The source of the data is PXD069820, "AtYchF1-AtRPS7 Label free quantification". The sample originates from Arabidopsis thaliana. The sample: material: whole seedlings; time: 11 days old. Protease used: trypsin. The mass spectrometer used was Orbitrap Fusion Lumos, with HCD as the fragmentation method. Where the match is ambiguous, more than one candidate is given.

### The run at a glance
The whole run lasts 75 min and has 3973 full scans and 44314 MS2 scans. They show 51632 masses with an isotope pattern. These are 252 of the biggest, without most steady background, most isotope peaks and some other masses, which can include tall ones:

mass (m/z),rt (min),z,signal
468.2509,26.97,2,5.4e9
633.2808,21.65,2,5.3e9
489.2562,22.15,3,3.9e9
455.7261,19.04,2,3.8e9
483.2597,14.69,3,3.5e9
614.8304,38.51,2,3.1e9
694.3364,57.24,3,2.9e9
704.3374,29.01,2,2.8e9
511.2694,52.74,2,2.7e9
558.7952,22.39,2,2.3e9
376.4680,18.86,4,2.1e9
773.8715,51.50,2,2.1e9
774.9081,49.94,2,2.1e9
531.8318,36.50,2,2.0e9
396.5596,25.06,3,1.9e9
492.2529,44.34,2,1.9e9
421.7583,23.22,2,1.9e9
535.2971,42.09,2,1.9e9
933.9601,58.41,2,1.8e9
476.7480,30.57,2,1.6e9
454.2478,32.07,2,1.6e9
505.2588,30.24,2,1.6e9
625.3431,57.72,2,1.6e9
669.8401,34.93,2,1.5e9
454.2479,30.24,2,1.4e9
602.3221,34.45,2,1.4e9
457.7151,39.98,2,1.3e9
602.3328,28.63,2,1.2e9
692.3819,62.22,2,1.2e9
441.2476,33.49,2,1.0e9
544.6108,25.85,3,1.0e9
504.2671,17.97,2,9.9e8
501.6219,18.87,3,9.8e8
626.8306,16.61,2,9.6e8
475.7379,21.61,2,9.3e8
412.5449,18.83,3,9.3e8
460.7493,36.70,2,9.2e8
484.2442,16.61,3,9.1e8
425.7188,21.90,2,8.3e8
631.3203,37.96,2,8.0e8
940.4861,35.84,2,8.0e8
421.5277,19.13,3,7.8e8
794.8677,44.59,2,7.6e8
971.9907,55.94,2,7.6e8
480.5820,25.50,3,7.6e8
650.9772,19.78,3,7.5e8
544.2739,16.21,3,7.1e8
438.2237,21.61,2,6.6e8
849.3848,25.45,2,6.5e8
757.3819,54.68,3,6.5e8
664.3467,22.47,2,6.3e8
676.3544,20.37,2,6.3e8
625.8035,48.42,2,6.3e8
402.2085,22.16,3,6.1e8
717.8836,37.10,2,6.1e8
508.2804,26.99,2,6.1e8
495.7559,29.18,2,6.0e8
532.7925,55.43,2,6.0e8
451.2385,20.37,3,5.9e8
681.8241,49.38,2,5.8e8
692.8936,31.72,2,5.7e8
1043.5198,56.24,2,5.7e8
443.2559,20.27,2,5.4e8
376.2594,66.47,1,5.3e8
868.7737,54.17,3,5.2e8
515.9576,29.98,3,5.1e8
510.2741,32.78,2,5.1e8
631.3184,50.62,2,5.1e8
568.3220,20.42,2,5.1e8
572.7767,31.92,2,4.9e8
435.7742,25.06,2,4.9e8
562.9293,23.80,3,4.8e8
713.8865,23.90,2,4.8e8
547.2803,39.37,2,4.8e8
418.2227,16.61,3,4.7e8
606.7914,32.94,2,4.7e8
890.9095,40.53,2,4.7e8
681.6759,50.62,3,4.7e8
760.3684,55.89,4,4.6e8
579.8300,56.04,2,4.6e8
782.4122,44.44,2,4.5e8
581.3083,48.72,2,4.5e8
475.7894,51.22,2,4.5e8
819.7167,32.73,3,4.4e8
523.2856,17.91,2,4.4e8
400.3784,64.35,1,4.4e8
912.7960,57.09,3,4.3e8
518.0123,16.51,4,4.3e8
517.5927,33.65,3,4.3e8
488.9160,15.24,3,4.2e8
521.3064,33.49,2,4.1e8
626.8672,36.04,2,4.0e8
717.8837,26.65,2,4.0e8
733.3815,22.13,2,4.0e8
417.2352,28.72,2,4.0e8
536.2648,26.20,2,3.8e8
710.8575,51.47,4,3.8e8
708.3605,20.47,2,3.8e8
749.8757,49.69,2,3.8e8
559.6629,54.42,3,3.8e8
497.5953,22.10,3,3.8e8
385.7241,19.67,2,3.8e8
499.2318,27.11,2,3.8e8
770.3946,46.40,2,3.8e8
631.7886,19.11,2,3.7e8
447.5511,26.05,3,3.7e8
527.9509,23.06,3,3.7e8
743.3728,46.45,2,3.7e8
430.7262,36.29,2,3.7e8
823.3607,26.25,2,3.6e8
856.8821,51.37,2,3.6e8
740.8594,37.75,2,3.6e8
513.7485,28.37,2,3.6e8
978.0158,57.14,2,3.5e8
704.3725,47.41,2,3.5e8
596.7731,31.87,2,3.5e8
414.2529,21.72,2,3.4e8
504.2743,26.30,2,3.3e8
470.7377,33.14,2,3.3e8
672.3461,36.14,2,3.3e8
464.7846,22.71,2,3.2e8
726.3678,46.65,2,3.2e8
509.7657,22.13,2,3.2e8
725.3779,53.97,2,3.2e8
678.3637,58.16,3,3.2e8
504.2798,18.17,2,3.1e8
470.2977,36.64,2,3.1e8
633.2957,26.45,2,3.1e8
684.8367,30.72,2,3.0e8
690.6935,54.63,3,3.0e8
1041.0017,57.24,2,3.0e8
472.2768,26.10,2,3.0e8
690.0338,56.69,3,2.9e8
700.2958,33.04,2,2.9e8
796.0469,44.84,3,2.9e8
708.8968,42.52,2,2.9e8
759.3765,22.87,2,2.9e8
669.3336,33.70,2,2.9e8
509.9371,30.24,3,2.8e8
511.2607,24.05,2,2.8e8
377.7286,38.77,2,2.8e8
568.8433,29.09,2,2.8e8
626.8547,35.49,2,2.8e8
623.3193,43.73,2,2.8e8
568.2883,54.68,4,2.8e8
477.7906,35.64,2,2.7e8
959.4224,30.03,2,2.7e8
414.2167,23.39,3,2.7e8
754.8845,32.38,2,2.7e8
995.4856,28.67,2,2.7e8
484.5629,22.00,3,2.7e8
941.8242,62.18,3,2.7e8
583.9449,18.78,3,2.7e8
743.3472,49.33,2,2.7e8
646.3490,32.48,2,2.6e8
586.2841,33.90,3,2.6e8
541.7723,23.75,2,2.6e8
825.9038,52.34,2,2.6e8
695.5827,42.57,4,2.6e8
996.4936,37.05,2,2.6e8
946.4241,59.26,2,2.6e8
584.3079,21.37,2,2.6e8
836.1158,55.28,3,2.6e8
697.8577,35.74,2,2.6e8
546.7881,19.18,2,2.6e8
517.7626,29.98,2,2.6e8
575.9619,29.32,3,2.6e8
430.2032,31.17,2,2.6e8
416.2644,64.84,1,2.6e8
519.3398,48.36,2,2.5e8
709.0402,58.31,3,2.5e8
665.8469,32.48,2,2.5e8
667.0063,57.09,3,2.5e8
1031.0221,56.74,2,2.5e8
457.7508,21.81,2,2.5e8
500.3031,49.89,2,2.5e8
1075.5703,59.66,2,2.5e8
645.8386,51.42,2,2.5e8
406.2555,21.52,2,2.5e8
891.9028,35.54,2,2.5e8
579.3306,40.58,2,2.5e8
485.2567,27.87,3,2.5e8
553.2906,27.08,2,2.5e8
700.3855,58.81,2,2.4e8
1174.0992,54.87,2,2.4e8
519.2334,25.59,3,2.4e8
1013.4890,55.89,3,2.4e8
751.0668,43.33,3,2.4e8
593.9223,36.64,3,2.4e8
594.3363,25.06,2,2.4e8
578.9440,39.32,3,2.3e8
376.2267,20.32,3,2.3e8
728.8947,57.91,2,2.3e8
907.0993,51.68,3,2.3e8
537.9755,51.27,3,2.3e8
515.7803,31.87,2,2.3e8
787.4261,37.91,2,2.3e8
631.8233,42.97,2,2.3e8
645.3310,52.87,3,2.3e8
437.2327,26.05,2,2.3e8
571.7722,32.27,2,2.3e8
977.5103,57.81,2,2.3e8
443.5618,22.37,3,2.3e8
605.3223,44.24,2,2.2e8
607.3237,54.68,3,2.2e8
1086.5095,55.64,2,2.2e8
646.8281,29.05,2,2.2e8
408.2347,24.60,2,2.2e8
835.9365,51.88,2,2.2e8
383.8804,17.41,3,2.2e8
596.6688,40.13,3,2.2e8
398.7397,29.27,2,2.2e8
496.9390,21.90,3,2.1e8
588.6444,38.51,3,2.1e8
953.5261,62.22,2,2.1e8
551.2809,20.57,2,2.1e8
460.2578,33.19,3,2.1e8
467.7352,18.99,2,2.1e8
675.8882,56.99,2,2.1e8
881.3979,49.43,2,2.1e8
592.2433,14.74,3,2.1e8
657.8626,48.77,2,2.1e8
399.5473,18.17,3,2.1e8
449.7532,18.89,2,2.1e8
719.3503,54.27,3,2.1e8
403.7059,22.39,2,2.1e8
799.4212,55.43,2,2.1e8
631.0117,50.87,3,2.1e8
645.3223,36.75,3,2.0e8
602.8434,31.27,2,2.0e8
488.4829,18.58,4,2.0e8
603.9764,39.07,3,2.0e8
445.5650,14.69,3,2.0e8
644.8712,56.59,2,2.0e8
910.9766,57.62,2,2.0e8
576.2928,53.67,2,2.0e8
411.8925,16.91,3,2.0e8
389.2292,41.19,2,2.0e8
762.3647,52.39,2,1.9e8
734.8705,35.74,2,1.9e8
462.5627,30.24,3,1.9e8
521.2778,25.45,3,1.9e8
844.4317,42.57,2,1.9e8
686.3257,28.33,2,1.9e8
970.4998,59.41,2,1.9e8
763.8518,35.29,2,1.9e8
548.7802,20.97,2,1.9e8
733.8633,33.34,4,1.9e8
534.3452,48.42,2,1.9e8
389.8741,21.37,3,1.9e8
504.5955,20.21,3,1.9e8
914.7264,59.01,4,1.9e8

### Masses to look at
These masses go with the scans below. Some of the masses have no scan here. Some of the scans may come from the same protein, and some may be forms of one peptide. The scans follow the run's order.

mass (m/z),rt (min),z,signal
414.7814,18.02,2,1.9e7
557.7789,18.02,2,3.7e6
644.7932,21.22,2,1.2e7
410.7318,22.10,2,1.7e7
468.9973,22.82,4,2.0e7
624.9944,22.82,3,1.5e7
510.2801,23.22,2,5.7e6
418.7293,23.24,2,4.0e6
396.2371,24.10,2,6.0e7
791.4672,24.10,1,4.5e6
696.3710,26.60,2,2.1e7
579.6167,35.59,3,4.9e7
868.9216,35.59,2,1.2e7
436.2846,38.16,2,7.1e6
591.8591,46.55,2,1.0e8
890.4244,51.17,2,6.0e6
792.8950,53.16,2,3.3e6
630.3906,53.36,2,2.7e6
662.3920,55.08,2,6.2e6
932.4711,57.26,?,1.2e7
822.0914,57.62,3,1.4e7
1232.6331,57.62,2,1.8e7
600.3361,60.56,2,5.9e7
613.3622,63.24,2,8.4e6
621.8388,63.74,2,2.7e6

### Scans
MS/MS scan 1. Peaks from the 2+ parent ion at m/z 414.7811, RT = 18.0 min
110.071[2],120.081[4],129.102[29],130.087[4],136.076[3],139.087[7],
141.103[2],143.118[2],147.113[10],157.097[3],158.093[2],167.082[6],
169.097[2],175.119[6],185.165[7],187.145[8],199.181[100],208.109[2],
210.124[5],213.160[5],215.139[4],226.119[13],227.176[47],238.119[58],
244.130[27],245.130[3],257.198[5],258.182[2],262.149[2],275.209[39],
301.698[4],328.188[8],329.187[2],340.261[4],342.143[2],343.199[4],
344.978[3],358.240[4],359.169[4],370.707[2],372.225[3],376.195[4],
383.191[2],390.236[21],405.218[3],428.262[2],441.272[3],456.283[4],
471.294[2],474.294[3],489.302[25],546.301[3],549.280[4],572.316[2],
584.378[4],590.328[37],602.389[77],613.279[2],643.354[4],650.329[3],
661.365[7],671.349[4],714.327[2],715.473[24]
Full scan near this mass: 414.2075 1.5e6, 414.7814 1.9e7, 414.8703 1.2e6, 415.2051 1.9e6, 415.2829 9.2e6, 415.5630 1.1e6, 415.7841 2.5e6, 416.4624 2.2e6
Candidates, best first:
1) LLLVDKK 99%
From: Chaperonin 60 subunit beta 1, chloroplastic (CPN60B1, P21240) (or a close relative)
Labelled peaks: y1-H2O at 129.102 | y1-NH3 at 130.087 | y1 at 147.113 | internal-LV-CO at 185.165 | a2 at 199.181 | internal-LV at 213.160 | b2 at 227.176 | internal-DK at 244.130 | y2-H2O at 257.198 | y2-NH3 at 258.182 | y2 at 275.209 | y5 2+ at 301.698 | internal-LVD at 328.188 | b3 at 340.261 | internal-VDK at 343.199 | y6 2+ at 358.240 | y3-H2O at 372.225 | y3 at 390.236 | internal-LLVD at 441.272 | internal-LVDK at 456.283 | y4-H2O at 471.294 | y4 at 489.302 | y5-H2O at 584.378 | y5 at 602.389 | y6 at 715.473

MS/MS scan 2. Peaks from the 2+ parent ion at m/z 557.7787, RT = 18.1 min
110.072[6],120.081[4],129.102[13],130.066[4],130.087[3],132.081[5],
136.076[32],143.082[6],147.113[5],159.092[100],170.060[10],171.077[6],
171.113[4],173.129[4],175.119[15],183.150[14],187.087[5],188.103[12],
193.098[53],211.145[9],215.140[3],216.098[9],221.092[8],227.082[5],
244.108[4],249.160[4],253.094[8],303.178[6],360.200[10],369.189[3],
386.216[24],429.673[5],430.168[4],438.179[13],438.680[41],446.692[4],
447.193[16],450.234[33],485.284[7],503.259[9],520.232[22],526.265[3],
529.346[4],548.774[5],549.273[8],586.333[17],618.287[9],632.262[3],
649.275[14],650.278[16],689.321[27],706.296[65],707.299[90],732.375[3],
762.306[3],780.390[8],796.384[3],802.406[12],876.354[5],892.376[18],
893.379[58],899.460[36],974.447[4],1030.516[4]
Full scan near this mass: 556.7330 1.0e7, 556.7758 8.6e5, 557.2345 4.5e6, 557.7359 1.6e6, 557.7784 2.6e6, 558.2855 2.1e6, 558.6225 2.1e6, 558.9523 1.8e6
Candidates, best first:
1) NTPLADAEGAR 99%
From: Serine/threonine-protein kinase VIK (VIK, Q9XI87)
Labelled peaks: y1 at 175.119 | a2 at 188.103 | b2 at 216.098 | y3 at 303.178 | y9 2+ at 450.234 | y5 at 503.259 | precursor-H2O 2+ at 548.774 | y6 at 618.287 | y7 at 689.321 | y8 at 802.406 | y9 at 899.460
Probable co-eluting peptide: GYWGEC[Carbamidomethyl]GQR [z=2] - b2 at 221.092 | y3 at 360.200 | y4 at 520.232 | y5 at 649.275 | y6 at 706.296 | y7 at 892.376

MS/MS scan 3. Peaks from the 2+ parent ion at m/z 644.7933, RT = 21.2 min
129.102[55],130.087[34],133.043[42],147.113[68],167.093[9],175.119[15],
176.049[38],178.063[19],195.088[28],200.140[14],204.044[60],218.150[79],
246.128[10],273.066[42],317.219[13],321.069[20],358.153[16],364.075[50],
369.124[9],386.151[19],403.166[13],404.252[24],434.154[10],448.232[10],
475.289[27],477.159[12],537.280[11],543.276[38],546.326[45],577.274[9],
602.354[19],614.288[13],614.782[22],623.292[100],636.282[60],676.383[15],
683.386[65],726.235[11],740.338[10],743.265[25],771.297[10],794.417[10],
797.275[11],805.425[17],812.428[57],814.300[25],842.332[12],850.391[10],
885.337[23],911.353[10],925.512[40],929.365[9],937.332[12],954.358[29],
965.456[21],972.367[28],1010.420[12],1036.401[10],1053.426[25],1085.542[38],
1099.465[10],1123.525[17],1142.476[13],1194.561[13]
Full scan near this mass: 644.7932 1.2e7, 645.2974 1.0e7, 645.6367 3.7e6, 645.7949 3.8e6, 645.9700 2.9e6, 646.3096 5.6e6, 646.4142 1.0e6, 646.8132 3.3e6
Candidates, best first:
1) [Carbamyl]-C[Carbamidomethyl]C[Carbamidomethyl]LEHAASVAK 90%
From: Chaperonin 60 subunit beta 1, chloroplastic (CPN60B1, P21240) (or a close relative)
Labelled peaks: y1-H2O at 129.102 | y1-NH3 at 130.087 | immonium C(cam) at 133.043 | y1 at 147.113 | a1 at 176.049 | y2-H2O at 200.140 | b1 at 204.044 | y2 at 218.150 | y3 at 317.219 | b2 at 364.075 | internal-C[Carbamidomethyl]LE at 403.166 | y4 at 404.252 | y5 at 475.289 | b3 at 477.159 | y10 2+ at 543.276 | y6 at 546.326 | precursor-NH3 2+ at 636.282 | y7 at 683.386 | b5 at 743.265 | y8-H2O at 794.417 | y8 at 812.428 | b6 at 814.300 | b7 at 885.337 | y9 at 925.512 | b8-H2O at 954.358 | b8 at 972.367 | b9-H2O at 1053.426 | y10 at 1085.542 | b10 at 1142.476

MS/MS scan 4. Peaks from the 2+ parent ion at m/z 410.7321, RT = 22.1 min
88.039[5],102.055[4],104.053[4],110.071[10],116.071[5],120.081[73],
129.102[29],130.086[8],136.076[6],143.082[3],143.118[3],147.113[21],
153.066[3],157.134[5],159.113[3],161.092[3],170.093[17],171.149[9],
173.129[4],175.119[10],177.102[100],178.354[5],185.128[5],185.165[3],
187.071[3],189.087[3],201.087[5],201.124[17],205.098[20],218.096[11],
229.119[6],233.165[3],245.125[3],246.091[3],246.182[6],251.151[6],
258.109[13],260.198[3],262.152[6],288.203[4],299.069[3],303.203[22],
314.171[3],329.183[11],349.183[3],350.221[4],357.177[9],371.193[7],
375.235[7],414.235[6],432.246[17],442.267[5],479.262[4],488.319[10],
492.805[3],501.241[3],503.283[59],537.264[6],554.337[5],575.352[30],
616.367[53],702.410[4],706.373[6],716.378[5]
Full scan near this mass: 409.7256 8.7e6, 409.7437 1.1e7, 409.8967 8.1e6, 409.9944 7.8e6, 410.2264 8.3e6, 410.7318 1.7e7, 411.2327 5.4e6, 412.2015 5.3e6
Candidates, best first:
1) GFIAEGVK 99%
From: Chaperonin 60 subunit beta 1, chloroplastic (CPN60B1, P21240) (or a close relative)
Labelled peaks: immonium E at 102.055 | immonium F at 120.081 | y1-H2O at 129.102 | y1-NH3 at 130.086 | y1 at 147.113 | internal-IA-CO at 157.134 | a2 at 177.102 | internal-IA at 185.128 | internal-EG at 187.071 | internal-AE at 201.087 | b2 at 205.098 | y2 at 246.182 | internal-AEG at 258.109 | y3 at 303.203 | internal-IAE at 314.171 | internal-AEGV at 357.177 | internal-IAEG at 371.193 | y4-H2O at 414.235 | y4 at 432.246 | y5 at 503.283 | y6 at 616.367

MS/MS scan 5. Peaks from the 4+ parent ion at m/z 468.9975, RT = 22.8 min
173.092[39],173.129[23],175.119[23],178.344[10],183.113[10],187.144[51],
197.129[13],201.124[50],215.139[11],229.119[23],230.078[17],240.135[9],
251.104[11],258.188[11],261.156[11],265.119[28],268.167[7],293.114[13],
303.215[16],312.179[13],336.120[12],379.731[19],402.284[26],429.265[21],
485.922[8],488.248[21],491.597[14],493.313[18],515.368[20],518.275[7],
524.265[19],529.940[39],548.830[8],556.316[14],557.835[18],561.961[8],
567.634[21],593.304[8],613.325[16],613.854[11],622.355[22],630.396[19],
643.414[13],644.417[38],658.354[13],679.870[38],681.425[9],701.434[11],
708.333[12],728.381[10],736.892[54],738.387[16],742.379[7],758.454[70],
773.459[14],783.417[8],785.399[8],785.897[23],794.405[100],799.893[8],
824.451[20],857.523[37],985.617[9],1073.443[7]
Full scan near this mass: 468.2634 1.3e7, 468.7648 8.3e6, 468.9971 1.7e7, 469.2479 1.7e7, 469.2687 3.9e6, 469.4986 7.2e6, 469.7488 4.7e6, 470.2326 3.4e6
Candidates, best first:
1) ATLDNDEEKVGADIVKR 99%
From: Chaperonin 60 subunit beta 1, chloroplastic (CPN60B1, P21240)
Labelled peaks: b2 at 173.092 | y1 at 175.119 | internal-TL-CO at 187.144 | internal-TL-H2O at 197.129 | internal-LD-CO at 201.124 | internal-TL at 215.139 | internal-LD at 229.119 | internal-DN at 230.078 | y4 2+ at 258.188 | b3-H2O at 268.167 | y2 at 303.215 | y7 2+ at 379.731 | y3 at 402.284 | y8 2+ at 429.265 | y13 3+ at 491.597 | y9 2+ at 493.313 | y4 at 515.368 | y14 3+ at 529.940 | y10-H2O 2+ at 548.830 | y10 2+ at 557.835 | y15 3+ at 567.634 | y11 2+ at 622.355 | y5 at 630.396 | y12 2+ at 679.870 | y6 at 701.434 | y13-NH3 2+ at 728.381 | y13 2+ at 736.892 | y7 at 758.454 | y14-H2O 2+ at 785.399 | y14 2+ at 794.405 | y8 at 857.523 | y9 at 985.617

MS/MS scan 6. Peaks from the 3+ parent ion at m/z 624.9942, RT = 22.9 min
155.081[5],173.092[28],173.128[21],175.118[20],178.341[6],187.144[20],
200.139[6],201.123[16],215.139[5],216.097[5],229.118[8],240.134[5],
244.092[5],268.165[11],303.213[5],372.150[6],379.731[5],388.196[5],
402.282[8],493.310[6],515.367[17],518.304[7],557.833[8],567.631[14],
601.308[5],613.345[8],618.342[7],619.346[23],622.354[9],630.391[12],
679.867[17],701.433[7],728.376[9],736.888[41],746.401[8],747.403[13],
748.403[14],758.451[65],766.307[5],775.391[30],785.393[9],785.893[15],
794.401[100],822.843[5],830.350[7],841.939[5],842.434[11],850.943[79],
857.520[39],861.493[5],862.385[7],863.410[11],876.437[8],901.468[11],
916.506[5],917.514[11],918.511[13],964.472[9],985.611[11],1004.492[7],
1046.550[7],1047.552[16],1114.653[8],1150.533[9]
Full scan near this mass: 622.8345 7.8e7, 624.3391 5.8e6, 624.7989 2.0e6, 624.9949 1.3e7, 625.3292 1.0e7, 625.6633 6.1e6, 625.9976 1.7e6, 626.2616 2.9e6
Same neutral mass as scan 5, at another charge and at about the same time. The peaks in common include scan 5's y9, y9 2+, y10 2+, y11 2+, y12 2+, y13 2+, y14 2+ and y15 3+.
Candidates, best first:
1) ATLDNDEEKVGADIVKR 99%
From: Chaperonin 60 subunit beta 1, chloroplastic (CPN60B1, P21240)
Labelled peaks: b2-H2O at 155.081 | b2 at 173.092 | y1 at 175.118 | internal-TL-CO at 187.144 | internal-LD-CO at 201.123 | internal-TL at 215.139 | internal-LD at 229.118 | internal-GAD at 244.092 | b3-H2O at 268.165 | y2 at 303.213 | y7 2+ at 379.731 | y3 at 402.282 | y9 2+ at 493.310 | y4 at 515.367 | y10 2+ at 557.833 | y15 3+ at 567.631 | y11-H2O 2+ at 613.345 | y11 2+ at 622.354 | y5 at 630.391 | y12 2+ at 679.867 | y6 at 701.433 | y13-NH3 2+ at 728.376 | y13 2+ at 736.888 | y7 at 758.451 | y14-H2O 2+ at 785.393 | b15 2+ at 785.893 | y14 2+ at 794.401 | y15-H2O 2+ at 841.939 | y15-NH3 2+ at 842.434 | y15 2+ at 850.943 | y8 at 857.520 | y16 2+ at 901.468 | y9 at 985.611 | y10 at 1114.653

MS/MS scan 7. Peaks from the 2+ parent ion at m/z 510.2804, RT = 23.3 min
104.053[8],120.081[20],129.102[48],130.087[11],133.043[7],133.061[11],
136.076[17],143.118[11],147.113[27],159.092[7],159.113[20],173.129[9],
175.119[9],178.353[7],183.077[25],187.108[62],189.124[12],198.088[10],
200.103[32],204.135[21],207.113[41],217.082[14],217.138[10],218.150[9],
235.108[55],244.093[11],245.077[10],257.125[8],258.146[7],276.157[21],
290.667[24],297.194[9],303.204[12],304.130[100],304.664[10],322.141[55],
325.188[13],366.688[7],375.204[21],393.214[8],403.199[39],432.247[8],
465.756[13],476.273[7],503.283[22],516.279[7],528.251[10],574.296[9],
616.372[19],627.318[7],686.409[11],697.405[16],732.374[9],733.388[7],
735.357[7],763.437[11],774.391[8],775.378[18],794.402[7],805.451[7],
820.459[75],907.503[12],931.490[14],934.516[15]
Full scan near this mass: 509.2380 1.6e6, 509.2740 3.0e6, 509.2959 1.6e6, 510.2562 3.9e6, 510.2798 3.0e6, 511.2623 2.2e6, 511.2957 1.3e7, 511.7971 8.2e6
Compared with scan 4, the neutral mass is about 199.10 Da heavier. Shared peaks include that scan's y1, y3, y4, y5 and y6.
Candidates, best first:
1) AQGFIAEGVK 99%
From: Chaperonin 60 subunit beta 1, chloroplastic (CPN60B1, P21240) (or a close relative)
Labelled peaks: immonium F at 120.081 | y1-H2O at 129.102 | y1-NH3 at 130.087 | y1 at 147.113 | b2-NH3 at 183.077 | b2 at 200.103 | b3 at 257.125 | y3 at 303.204 | y4 at 432.247 | y9-H2O 2+ at 465.756 | y5 at 503.283 | y6 at 616.372 | y7 at 763.437 | y8 at 820.459 | y9-NH3 at 931.490

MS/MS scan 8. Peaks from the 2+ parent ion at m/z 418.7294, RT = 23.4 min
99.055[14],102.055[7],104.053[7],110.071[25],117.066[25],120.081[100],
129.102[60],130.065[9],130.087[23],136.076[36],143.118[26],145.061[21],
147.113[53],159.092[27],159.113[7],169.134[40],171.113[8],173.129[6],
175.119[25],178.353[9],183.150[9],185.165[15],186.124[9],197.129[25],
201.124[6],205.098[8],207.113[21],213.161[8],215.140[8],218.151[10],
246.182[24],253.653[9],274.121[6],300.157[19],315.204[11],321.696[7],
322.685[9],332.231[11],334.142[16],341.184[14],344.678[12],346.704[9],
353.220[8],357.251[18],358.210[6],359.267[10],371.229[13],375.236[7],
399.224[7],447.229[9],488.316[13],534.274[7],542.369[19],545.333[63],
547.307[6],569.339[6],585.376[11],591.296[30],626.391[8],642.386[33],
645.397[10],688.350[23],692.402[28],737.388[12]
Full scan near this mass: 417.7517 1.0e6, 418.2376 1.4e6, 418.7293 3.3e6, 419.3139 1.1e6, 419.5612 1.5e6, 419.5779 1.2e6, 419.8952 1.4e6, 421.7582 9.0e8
Candidates, best first:
1) GSFGEIVK 99%
From: Serine/threonine-protein kinase VIK (VIK, Q9XI87)
Labelled peaks: immonium E at 102.055 | a2 at 117.066 | immonium F at 120.081 | y1-H2O at 129.102 | y1-NH3 at 130.087 | b2 at 145.061 | y1 at 147.113 | y2 at 246.182 | b3-H2O at 274.121 | internal-GEI at 300.157 | internal-FGE at 334.142 | y6 2+ at 346.704 | y3 at 359.267 | internal-GEIV at 399.224 | internal-FGEI at 447.229 | y4 at 488.316 | y5 at 545.333 | y6 at 692.402

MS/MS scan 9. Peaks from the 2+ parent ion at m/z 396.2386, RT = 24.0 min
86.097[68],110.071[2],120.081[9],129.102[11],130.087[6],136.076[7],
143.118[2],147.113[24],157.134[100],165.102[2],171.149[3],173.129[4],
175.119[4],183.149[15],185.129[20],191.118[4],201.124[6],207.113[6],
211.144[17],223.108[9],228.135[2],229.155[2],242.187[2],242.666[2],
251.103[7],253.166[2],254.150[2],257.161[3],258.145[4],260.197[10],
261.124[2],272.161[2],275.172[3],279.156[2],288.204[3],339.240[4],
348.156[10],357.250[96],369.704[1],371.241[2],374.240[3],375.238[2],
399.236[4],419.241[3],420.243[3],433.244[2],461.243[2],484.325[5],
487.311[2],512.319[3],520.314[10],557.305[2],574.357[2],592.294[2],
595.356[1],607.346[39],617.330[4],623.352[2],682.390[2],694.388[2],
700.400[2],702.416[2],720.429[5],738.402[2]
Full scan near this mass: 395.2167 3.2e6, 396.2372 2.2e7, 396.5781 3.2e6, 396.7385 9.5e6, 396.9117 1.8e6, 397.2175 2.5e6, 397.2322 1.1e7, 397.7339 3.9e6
Candidates, best first:
1) ALSYPLK 99%
From: Chaperonin 60 subunit beta 1, chloroplastic (CPN60B1, P21240) (or a close relative)
Labelled peaks: immonium L/I at 86.097 | y1-H2O at 129.102 | y1-NH3 at 130.087 | immonium Y at 136.076 | y1 at 147.113 | a2 at 157.134 | internal-LS-CO at 173.129 | internal-PL-CO at 183.149 | b2 at 185.129 | internal-LS at 201.124 | internal-PL at 211.144 | internal-SY-CO at 223.108 | y2-H2O at 242.187 | internal-SY at 251.103 | b3-H2O at 254.150 | y2 at 260.197 | internal-YP at 261.124 | b3 at 272.161 | y3-H2O at 339.240 | internal-SYP at 348.156 | y3 at 357.250 | internal-LSYP at 461.243 | y4 at 520.314 | y5 at 607.346 | y6-H2O at 702.416 | y6 at 720.429
Probable co-eluting peptide: IRELTSLVQK [z=3] - y2 at 275.172 | y3 at 374.240 | b3 at 399.236 | b4 at 512.319 | y5 at 574.357 | b6 at 700.400

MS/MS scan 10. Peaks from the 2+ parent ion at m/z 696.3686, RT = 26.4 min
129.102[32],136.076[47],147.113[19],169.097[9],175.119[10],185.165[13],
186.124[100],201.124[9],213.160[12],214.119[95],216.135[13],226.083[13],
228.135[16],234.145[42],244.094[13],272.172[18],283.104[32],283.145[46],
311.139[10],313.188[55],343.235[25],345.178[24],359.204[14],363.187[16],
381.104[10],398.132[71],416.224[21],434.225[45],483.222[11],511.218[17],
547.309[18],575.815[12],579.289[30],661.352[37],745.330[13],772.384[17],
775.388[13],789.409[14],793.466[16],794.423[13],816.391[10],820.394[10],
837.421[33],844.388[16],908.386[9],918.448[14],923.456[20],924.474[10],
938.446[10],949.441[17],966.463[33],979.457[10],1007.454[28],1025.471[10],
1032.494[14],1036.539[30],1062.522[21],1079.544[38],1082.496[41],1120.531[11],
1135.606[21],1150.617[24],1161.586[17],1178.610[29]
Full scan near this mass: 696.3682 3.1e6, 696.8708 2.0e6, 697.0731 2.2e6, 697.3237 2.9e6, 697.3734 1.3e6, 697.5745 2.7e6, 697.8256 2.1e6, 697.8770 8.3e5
Candidates, best first:
1) NVVLESK[Carbamyl]YGSPR 90%
From: Chaperonin 60 subunit beta 1, chloroplastic (CPN60B1, P21240) (or a close relative)
Labelled peaks: immonium Y at 136.076 | y1 at 175.119 | a2 at 186.124 | b2 at 214.119 | y2 at 272.172 | b3 at 313.188 | y3 at 359.204 | y4 at 416.224 | y5 at 579.289 | y7-NH3 at 820.394 | y7 at 837.421 | y8-NH3 at 949.441 | y8 at 966.463 | y9-NH3 at 1062.522 | y9 at 1079.544 | y10-NH3 at 1161.586 | y10 at 1178.610

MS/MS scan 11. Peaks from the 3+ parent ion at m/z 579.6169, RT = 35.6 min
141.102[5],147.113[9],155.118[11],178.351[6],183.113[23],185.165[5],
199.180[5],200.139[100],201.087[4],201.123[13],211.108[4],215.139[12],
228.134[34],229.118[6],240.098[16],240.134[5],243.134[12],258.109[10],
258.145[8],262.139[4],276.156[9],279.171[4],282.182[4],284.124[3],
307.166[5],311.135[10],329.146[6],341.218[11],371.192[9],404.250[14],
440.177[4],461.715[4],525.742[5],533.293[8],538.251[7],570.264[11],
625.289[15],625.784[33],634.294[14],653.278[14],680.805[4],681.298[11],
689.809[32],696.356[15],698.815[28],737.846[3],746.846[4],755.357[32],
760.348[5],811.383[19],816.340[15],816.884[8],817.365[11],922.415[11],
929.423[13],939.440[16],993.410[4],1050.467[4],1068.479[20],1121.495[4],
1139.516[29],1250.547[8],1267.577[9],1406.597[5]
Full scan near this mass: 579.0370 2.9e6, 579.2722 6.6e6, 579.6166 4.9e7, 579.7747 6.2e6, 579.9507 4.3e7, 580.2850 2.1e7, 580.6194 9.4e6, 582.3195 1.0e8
Candidates, best first:
1) NLIEQAEQDYEKEK 99%
From: Chaperonin 60 subunit beta 1, chloroplastic (CPN60B1, P21240) (or a close relative)
Labelled peaks: y1 at 147.113 | a2 at 200.139 | internal-AE at 201.087 | b2-NH3 at 211.108 | internal-IE-CO at 215.139 | b2 at 228.134 | internal-EQ-H2O at 240.098 | internal-IE at 243.134 | internal-EQ at 258.109 | y2-H2O at 258.145 | y2 at 276.156 | internal-EQA-H2O at 311.135 | internal-EQA at 329.146 | b3 at 341.218 | internal-IEQ at 371.192 | y3 at 404.250 | y7-NH3 2+ at 461.715 | y8-H2O 2+ at 525.742 | y4 at 533.293 | y9 2+ at 570.264 | y10-H2O 2+ at 625.289 | y10-NH3 2+ at 625.784 | y10 2+ at 634.294 | y11-H2O 2+ at 689.809 | y5 at 696.356 | y11 2+ at 698.815 | y12-NH3 2+ at 746.846 | y12 2+ at 755.357 | y6 at 811.383 | y7-NH3 at 922.415 | y7 at 939.440 | y8-H2O at 1050.467 | y8 at 1068.479 | y9 at 1139.516 | y10-NH3 at 1250.547 | y10 at 1267.577
Probable co-eluting peptide: EVLYDFEDK [z=2] - b2 at 229.118 | y2 at 262.139 | y4 at 538.251 | y5 at 653.278 | y6 at 816.340 | y7 at 929.423

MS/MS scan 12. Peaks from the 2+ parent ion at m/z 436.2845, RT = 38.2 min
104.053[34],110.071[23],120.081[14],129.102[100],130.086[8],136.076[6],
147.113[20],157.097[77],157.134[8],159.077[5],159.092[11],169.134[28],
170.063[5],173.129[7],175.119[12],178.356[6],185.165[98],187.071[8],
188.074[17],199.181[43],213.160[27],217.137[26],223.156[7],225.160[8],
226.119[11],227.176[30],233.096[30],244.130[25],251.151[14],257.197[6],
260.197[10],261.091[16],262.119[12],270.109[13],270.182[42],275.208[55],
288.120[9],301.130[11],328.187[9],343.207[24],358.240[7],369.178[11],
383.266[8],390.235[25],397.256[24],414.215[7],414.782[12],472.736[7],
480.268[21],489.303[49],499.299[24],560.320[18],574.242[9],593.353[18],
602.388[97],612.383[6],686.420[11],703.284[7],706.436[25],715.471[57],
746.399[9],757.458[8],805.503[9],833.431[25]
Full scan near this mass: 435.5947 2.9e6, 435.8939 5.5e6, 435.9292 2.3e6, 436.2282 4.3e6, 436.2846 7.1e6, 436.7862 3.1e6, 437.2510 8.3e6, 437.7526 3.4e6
Relative to scan 1, this peptide measures about 43.01 Da heavier. The peaks in common include that scan's y1, y2, y3, y4, y5, y6 and y6 2+. Moved by the same mass: scan 1's b2 to 270.182, b3 to 383.266.
Candidates, best first:
1) [Carbamyl]-LLLVDKK 90%
From: Chaperonin 60 subunit beta 1, chloroplastic (CPN60B1, P21240) (or a close relative)
Labelled peaks: a1 at 129.102 | y1-NH3 at 130.086 | y1 at 147.113 | b1 at 157.097 | y2-H2O at 257.197 | b2 at 270.182 | y2 at 275.208 | internal-LVD at 328.187 | y6 2+ at 358.240 | b3 at 383.266 | y3 at 390.235 | y4 at 489.303 | y5 at 602.388 | y6 at 715.471

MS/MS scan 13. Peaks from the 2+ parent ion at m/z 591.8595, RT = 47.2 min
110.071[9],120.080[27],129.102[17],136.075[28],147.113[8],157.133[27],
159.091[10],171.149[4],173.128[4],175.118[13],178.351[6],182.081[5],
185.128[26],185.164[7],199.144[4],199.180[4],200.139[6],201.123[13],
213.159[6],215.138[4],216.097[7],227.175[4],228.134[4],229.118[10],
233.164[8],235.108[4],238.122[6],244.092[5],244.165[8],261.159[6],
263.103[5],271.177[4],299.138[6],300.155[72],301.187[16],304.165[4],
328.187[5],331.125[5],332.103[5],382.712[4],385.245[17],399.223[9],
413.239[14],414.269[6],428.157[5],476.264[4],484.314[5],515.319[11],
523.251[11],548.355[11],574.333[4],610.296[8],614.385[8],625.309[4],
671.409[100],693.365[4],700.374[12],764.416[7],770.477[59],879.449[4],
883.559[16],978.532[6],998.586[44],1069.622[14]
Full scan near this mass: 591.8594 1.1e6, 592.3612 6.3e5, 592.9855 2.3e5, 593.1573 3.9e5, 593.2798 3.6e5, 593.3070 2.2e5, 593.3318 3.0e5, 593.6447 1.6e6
Candidates, best first:
1) LADLVGVTLGPK 99%
From: Chaperonin 60 subunit beta 1, chloroplastic (CPN60B1, P21240) (or a close relative)
Labelled peaks: y1-H2O at 129.102 | y1 at 147.113 | a2 at 157.133 | internal-VT-CO at 173.128 | b2 at 185.128 | internal-LV-CO at 185.164 | internal-VT at 201.123 | internal-LV at 213.159 | internal-TL at 215.138 | internal-DL at 229.118 | y2 at 244.165 | b3 at 300.155 | y3 at 301.187 | internal-DLV at 328.187 | a4 at 385.245 | internal-ADLV at 399.223 | b4 at 413.239 | y4 at 414.269 | y5 at 515.319 | y6 at 614.385 | y7 at 671.409 | y8 at 770.477 | y9 at 883.559 | y10 at 998.586 | y11 at 1069.622

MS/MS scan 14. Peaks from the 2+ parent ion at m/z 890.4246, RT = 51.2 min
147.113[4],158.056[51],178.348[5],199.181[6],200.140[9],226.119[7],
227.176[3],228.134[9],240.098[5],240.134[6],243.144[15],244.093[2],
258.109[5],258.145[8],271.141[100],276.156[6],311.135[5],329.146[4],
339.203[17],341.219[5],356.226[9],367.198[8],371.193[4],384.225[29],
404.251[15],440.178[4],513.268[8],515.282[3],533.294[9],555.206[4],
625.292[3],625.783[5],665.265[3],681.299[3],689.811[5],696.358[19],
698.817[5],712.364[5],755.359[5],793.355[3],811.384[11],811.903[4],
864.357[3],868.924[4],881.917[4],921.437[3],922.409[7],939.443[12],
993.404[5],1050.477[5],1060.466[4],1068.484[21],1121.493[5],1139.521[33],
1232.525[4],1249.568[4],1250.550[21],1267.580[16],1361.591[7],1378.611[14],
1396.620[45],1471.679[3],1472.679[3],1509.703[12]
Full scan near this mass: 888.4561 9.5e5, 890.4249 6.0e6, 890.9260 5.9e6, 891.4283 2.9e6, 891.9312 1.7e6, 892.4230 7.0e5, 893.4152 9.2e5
Against scan 11, the neutral mass is about 43.01 Da heavier. The peaks in common include scan 11's y5, y6, y7, y8, y9, y10, y11 2+ and y12 2+. Moved by the same mass: scan 11's b2 to 271.141, b3 to 384.225.
Candidates, best first:
1) [Carbamyl]-NLIEQAEQDYEKEK 90%
From: Chaperonin 60 subunit beta 1, chloroplastic (CPN60B1, P21240) (or a close relative)
Labelled peaks: y1 at 147.113 | b1 at 158.056 | internal-LI-CO at 199.181 | internal-LI at 227.176 | internal-EQ-H2O at 240.098 | a2 at 243.144 | internal-QD at 244.093 | internal-EQ at 258.109 | y2-H2O at 258.145 | b2 at 271.141 | y2 at 276.156 | internal-EQA-H2O at 311.135 | internal-EQA at 329.146 | a3 at 356.226 | b3-NH3 at 367.198 | internal-IEQ at 371.193 | b3 at 384.225 | y3 at 404.251 | b4 at 513.268 | y4-H2O at 515.282 | y4 at 533.294 | y10-H2O 2+ at 625.292 | y10-NH3 2+ at 625.783 | y11-H2O 2+ at 689.811 | y5 at 696.358 | y11 2+ at 698.817 | b6 at 712.364 | y12 2+ at 755.359 | y6 at 811.384 | y13 2+ at 811.903 | precursor-NH3 2+ at 881.917 | y7-H2O at 921.437 | y7-NH3 at 922.409 | y7 at 939.443 | y8-H2O at 1050.477 | y8 at 1068.484 | y9 at 1139.521 | y10-H2O at 1249.568 | y10-NH3 at 1250.550 | y10 at 1267.580 | y11-H2O at 1378.611 | y11 at 1396.620 | y12 at 1509.703

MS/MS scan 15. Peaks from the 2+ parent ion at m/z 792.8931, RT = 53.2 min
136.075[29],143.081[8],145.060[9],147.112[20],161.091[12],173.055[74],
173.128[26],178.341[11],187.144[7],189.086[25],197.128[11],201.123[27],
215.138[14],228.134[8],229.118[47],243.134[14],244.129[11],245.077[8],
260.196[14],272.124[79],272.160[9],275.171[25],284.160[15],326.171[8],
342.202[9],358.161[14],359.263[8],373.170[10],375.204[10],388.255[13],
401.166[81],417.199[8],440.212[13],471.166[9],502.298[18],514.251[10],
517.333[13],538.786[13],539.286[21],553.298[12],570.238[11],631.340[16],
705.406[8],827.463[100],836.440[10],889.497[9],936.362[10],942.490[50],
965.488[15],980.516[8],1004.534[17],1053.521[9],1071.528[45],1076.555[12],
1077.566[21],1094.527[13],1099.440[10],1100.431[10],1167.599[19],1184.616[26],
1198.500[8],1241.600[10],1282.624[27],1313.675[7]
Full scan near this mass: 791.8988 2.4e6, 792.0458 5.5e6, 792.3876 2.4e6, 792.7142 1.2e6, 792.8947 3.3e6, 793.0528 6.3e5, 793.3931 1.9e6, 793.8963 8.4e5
Candidates, best first:
1) [Carbamyl]-EVELEDPVENIGAK 90%
From: Chaperonin 60 subunit beta 1, chloroplastic (CPN60B1, P21240) (or a close relative)
Labelled peaks: a1 at 145.060 | y1 at 147.112 | b1 at 173.055 | internal-PV at 197.128 | y2-NH3 at 201.123 | internal-EL-CO at 215.138 | internal-NI at 228.134 | internal-VE at 229.118 | internal-EL at 243.134 | a2 at 244.129 | internal-ED at 245.077 | b2 at 272.124 | y3 at 275.171 | internal-PVE at 326.171 | internal-VEL at 342.202 | internal-LED at 358.161 | a3 at 373.170 | y4 at 388.255 | b3 at 401.166 | internal-PVEN at 440.212 | y5 at 502.298 | b4 at 514.251 | internal-PVENI at 553.298 | y6 at 631.340 | y8 at 827.463 | y9 at 942.490 | y10-H2O at 1053.521 | y10 at 1071.528 | y11-NH3 at 1167.599 | y11 at 1184.616

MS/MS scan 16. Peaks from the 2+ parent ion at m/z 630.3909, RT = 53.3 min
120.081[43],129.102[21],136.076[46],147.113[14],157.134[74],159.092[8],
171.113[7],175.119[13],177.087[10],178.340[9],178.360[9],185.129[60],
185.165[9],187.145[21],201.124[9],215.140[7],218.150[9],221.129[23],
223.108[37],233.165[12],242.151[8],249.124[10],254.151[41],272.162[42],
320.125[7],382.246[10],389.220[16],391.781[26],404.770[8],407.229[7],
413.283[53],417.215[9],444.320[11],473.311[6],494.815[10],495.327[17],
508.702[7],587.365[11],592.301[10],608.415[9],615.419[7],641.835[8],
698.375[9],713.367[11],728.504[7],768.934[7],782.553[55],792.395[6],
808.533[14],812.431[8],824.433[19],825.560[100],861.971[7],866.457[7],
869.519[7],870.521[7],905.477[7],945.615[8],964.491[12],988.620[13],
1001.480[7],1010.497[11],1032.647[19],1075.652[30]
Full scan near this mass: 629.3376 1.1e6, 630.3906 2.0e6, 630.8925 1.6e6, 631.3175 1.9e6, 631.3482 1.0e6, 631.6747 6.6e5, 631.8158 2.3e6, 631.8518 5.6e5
Compared with scan 9, this peptide measures about 468.30 Da heavier. Recurring here: scan 9's b2, b3 and y1. Moved by the same mass: that scan's y2 to 728.504 (y6 here), y3 to 825.560 (y7 here), y4 to 988.620 (y8 here), y5 to 1075.652 (y9 here).
Candidates, best first:
1) ALSYPLK[Carbamyl]LIAK 90%
From: Chaperonin 60 subunit beta 1, chloroplastic (CPN60B1, P21240) (or a close relative)
Labelled peaks: y1-H2O at 129.102 | immonium Y at 136.076 | y1 at 147.113 | a2 at 157.134 | b2 at 185.129 | y2-NH3 at 201.124 | y2 at 218.150 | b3-H2O at 254.151 | b3 at 272.162 | internal-PLK[Carbamyl] at 382.246 | y7-NH3 2+ at 404.770 | y7 2+ at 413.283 | b4-H2O at 417.215 | y4 at 444.320 | y8 2+ at 494.815 | internal-PLK[Carbamyl]L at 495.327 | internal-PLK[Carbamyl]LI at 608.415 | y5 at 615.419 | y6 at 728.504 | y7-NH3 at 808.533 | y7 at 825.560 | y8 at 988.620 | y9 at 1075.652

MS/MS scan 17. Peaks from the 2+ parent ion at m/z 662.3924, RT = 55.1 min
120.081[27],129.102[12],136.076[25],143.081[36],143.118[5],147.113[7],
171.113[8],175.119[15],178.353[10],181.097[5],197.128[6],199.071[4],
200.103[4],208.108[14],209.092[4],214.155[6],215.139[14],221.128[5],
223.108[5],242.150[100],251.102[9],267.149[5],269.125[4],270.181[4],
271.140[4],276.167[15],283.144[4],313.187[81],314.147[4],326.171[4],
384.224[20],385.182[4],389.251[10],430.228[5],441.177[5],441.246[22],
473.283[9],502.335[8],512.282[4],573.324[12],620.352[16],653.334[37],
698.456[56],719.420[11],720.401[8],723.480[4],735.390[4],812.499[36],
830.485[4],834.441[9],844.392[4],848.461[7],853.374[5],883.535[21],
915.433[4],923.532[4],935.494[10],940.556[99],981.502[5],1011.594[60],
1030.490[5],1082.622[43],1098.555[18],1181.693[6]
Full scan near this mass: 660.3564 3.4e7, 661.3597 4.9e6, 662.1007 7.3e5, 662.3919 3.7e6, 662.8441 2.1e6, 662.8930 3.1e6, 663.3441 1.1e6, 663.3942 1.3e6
Candidates, best first:
1) [Carbamyl]-VVAAGANPVLITR 90%
From: Chaperonin 60 subunit beta 1, chloroplastic (CPN60B1, P21240) (or a close relative)
Labelled peaks: b1 at 143.081 | internal-VA-CO at 143.118 | internal-VA at 171.113 | y1 at 175.119 | internal-PV at 197.128 | internal-AAG at 200.103 | a2 at 214.155 | internal-IT at 215.139 | b2 at 242.150 | internal-AAGA at 271.140 | y2 at 276.167 | b3 at 313.187 | internal-AGAN at 314.147 | b4 at 384.224 | y3 at 389.251 | b5 at 441.246 | y4 at 502.335 | b6 at 512.282 | y6 at 698.456 | y7 at 812.499 | y8 at 883.535 | y9-NH3 at 923.532 | y9 at 940.556 | y10 at 1011.594 | y11 at 1082.622 | y12 at 1181.693

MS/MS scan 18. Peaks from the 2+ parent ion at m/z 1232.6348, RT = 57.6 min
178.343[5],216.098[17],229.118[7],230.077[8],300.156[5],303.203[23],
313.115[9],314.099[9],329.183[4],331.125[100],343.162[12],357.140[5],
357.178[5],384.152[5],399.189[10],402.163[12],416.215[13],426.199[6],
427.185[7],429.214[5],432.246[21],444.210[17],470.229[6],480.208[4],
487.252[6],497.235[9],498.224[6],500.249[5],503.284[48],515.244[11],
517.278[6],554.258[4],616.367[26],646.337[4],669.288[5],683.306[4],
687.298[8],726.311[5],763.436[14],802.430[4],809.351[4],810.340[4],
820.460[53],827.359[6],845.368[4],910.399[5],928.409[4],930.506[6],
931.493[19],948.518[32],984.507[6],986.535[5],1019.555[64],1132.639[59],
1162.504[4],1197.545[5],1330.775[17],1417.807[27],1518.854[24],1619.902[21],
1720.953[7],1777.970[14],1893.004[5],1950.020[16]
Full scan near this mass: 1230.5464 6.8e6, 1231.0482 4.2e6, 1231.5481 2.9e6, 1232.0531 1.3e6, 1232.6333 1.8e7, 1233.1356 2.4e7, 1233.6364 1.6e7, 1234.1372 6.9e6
Relative to scan 7, the neutral mass is about 1444.71 Da heavier. The peaks in common include scan 7's y3, y4, y5, y6, y7 and y8.
Candidates, best first:
1) TNDLAGDGTTTSVVLAQGFIAEGVK 99%
From: Chaperonin 60 subunit beta 1, chloroplastic (CPN60B1, P21240) (or a close relative)
Labelled peaks: b2 at 216.098 | internal-DL at 229.118 | internal-ND at 230.077 | internal-DLA at 300.156 | y3 at 303.203 | b3-H2O at 313.115 | b3-NH3 at 314.099 | b3 at 331.125 | internal-NDL at 343.162 | internal-DLAG at 357.178 | a4 at 416.215 | b4-H2O at 426.199 | b4-NH3 at 427.185 | y4 at 432.246 | b4 at 444.210 | a5 at 487.252 | b5-H2O at 497.235 | b5-NH3 at 498.224 | y5 at 503.284 | b5 at 515.244 | b6-H2O at 554.258 | y6 at 616.367 | b7-H2O at 669.288 | b7 at 687.298 | b8-H2O at 726.311 | y7 at 763.436 | y8 at 820.460 | b9-H2O at 827.359 | b9 at 845.368 | b10-H2O at 928.409 | y9-H2O at 930.506 | y9-NH3 at 931.493 | y9 at 948.518 | y10 at 1019.555 | y11 at 1132.639 | y13 at 1330.775 | y14 at 1417.807 | y15 at 1518.854 | y16 at 1619.902 | y17 at 1720.953 | y18 at 1777.970 | y19 at 1893.004 | y20 at 1950.020

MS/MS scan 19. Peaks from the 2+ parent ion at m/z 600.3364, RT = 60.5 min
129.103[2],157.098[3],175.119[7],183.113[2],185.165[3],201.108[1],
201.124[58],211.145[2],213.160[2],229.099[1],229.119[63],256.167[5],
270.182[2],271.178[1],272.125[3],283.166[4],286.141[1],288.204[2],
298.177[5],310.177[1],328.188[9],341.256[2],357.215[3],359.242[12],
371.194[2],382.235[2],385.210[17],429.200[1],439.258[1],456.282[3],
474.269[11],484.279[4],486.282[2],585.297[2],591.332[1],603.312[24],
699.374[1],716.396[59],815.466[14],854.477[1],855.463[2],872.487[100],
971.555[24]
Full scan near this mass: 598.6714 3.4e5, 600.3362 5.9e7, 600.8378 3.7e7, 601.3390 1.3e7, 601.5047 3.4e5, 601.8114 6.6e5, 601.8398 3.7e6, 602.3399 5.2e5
Candidates, best first:
1) DLVGVLEDAIR 99%
From: Chaperonin 60 subunit beta 1, chloroplastic (CPN60B1, P21240) (or a close relative)
Labelled peaks: internal-VG-CO at 129.103 | internal-VG at 157.098 | y1 at 175.119 | internal-LV-CO at 185.165 | a2 at 201.124 | internal-LV at 213.160 | b2 at 229.119 | internal-VGV at 256.167 | internal-LVG at 270.182 | y2-NH3 at 271.178 | y2 at 288.204 | b3-H2O at 310.177 | b3 at 328.188 | a4 at 357.215 | y3 at 359.242 | b4 at 385.210 | internal-LEDA at 429.200 | a5 at 456.282 | y4 at 474.269 | b5 at 484.279 | y9 2+ at 486.282 | y5-H2O at 585.297 | precursor-H2O 2+ at 591.332 | y5 at 603.312 | y6-NH3 at 699.374 | y6 at 716.396 | y7 at 815.466 | y8-H2O at 854.477 | y8-NH3 at 855.463 | y8 at 872.487 | y9 at 971.555

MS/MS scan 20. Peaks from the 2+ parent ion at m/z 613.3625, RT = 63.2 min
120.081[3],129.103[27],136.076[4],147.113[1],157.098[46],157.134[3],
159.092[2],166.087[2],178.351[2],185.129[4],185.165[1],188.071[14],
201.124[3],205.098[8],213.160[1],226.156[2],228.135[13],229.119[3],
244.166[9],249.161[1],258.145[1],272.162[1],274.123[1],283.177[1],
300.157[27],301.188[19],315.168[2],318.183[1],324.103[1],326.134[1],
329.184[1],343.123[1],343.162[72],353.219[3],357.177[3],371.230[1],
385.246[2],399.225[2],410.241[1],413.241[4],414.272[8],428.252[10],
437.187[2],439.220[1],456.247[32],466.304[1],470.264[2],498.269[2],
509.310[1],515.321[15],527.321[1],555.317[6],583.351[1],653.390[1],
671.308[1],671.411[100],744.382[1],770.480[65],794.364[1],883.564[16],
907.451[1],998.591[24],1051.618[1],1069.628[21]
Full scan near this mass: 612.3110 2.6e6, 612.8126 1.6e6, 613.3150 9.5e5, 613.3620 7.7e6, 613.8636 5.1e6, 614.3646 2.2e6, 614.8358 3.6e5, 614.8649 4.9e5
Against scan 13, the neutral mass is about 43.01 Da heavier. Recurring here: that scan's y3, y4, y5, y7, y8, y9, y10 and y11. Moved by the same mass: scan 13's b2 to 228.135, b3 to 343.162, b4 to 456.247.
Candidates, best first:
1) [Carbamyl]-LADLVGVTLGPK 85%
From: Chaperonin 60 subunit beta 1, chloroplastic (CPN60B1, P21240) (or a close relative)
Labelled peaks: a1 at 129.103 | y1 at 147.113 | b1 at 157.098 | internal-LV-CO at 185.165 | internal-VT at 201.124 | internal-LV at 213.160 | y2-H2O at 226.156 | b2 at 228.135 | internal-DL at 229.119 | y2 at 244.166 | internal-GVT at 258.145 | internal-TLG at 272.162 | y3-H2O at 283.177 | internal-ADL at 300.157 | y3 at 301.188 | a3 at 315.168 | b3 at 343.162 | internal-GVTL at 371.230 | internal-ADLV at 399.225 | y4 at 414.272 | a4 at 428.252 | b4 at 456.247 | y5 at 515.321 | a5 at 527.321 | b5 at 555.317 | y7 at 671.411 | y8 at 770.480 | y9 at 883.564 | y10 at 998.591 | y11-H2O at 1051.618 | y11 at 1069.628

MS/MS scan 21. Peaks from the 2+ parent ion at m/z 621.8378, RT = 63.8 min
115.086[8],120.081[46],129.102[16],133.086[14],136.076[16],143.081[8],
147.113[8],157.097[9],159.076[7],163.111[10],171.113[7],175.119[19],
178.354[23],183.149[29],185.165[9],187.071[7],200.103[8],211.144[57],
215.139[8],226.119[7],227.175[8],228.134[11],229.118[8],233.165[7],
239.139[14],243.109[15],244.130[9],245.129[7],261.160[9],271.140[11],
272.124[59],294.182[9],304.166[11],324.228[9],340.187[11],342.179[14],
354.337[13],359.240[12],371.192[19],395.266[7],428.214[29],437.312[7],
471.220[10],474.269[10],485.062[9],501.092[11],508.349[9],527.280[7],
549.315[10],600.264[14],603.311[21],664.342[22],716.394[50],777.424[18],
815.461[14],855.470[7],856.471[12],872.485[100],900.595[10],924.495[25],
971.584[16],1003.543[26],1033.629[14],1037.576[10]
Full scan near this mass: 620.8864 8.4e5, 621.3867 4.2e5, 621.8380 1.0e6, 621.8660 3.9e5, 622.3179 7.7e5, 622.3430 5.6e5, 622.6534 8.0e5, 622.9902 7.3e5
Against scan 19, the neutral mass is about 43.00 Da heavier. Shared peaks include scan 19's y1, y3, y4, y5, y6, y7 and y8. Shifted by that mass: scan 19's b2 to 272.124, b3 to 371.192, b4 to 428.214, b5 to 527.280.
Candidates, best first:
1) [Carbamyl]-DLVGVLEDAIR 85%
From: Chaperonin 60 subunit beta 1, chloroplastic (CPN60B1, P21240) (or a close relative)
Labelled peaks: y1 at 175.119 | a2 at 244.130 | b2 at 272.124 | y3 at 359.240 | b3 at 371.192 | b4 at 428.214 | y4 at 474.269 | b5 at 527.280 | y5 at 603.311 | y6 at 716.394 | y7 at 815.461 | y8 at 872.485

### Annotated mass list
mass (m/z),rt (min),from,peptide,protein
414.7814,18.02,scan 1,LLLVDKK,CPN60B1 (or a close relative)
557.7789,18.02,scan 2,NTPLADAEGAR,VIK
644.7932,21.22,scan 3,[Carbamyl]-C[Carbamidomethyl]C[Carbamidomethyl]LEHAASVAK,CPN60B1 (or a close relative)
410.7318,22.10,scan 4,GFIAEGVK,CPN60B1 (or a close relative)
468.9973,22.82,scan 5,ATLDNDEEKVGADIVKR,CPN60B1
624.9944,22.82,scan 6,ATLDNDEEKVGADIVKR,CPN60B1
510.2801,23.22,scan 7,AQGFIAEGVK,CPN60B1 (or a close relative)
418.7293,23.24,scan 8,GSFGEIVK,VIK
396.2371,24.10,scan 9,ALSYPLK,CPN60B1 (or a close relative)
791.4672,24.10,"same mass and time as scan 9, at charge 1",ALSYPLK,CPN60B1 (or a close relative)
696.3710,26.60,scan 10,NVVLESK[Carbamyl]YGSPR,CPN60B1 (or a close relative)
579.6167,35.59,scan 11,NLIEQAEQDYEKEK,CPN60B1 (or a close relative)
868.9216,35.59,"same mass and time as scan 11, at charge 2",NLIEQAEQDYEKEK,CPN60B1 (or a close relative)
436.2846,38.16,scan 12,[Carbamyl]-LLLVDKK,CPN60B1 (or a close relative)
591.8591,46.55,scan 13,LADLVGVTLGPK,CPN60B1 (or a close relative)
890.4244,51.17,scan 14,[Carbamyl]-NLIEQAEQDYEKEK,CPN60B1 (or a close relative)
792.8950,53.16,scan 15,[Carbamyl]-EVELEDPVENIGAK,CPN60B1 (or a close relative)
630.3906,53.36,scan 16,ALSYPLK[Carbamyl]LIAK,CPN60B1 (or a close relative)
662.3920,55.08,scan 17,[Carbamyl]-VVAAGANPVLITR,CPN60B1 (or a close relative)
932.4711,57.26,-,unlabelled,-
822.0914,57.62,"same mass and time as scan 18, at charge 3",TNDLAGDGTTTSVVLAQGFIAEGVK,CPN60B1 (or a close relative)
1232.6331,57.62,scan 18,TNDLAGDGTTTSVVLAQGFIAEGVK,CPN60B1 (or a close relative)
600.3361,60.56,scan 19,DLVGVLEDAIR,CPN60B1 (or a close relative)
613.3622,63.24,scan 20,[Carbamyl]-LADLVGVTLGPK,CPN60B1 (or a close relative)
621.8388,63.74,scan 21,[Carbamyl]-DLVGVLEDAIR,CPN60B1 (or a close relative)

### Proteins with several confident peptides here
- Scans 1, 3, 4, 5, 6, 7, 9, 10, 11, 12, 13, 14, 15, 16, 17, 18, 19, 20 and 21: 14 peptides of Chaperonin 60 subunit beta 1, chloroplastic (CPN60B1, P21240). These scans cover residues 78-89, 92-103, 114-127, 136-173, 274-280, 286-296, 405-418, 485-512 and 559-569 of its 600 residues. 13 of the peptides could also come from a close relative.
- Scans 2 and 8: 2 peptides of Serine/threonine-protein kinase VIK (VIK, Q9XI87). These scans cover residues 105-115 and 171-178 of its 438 residues.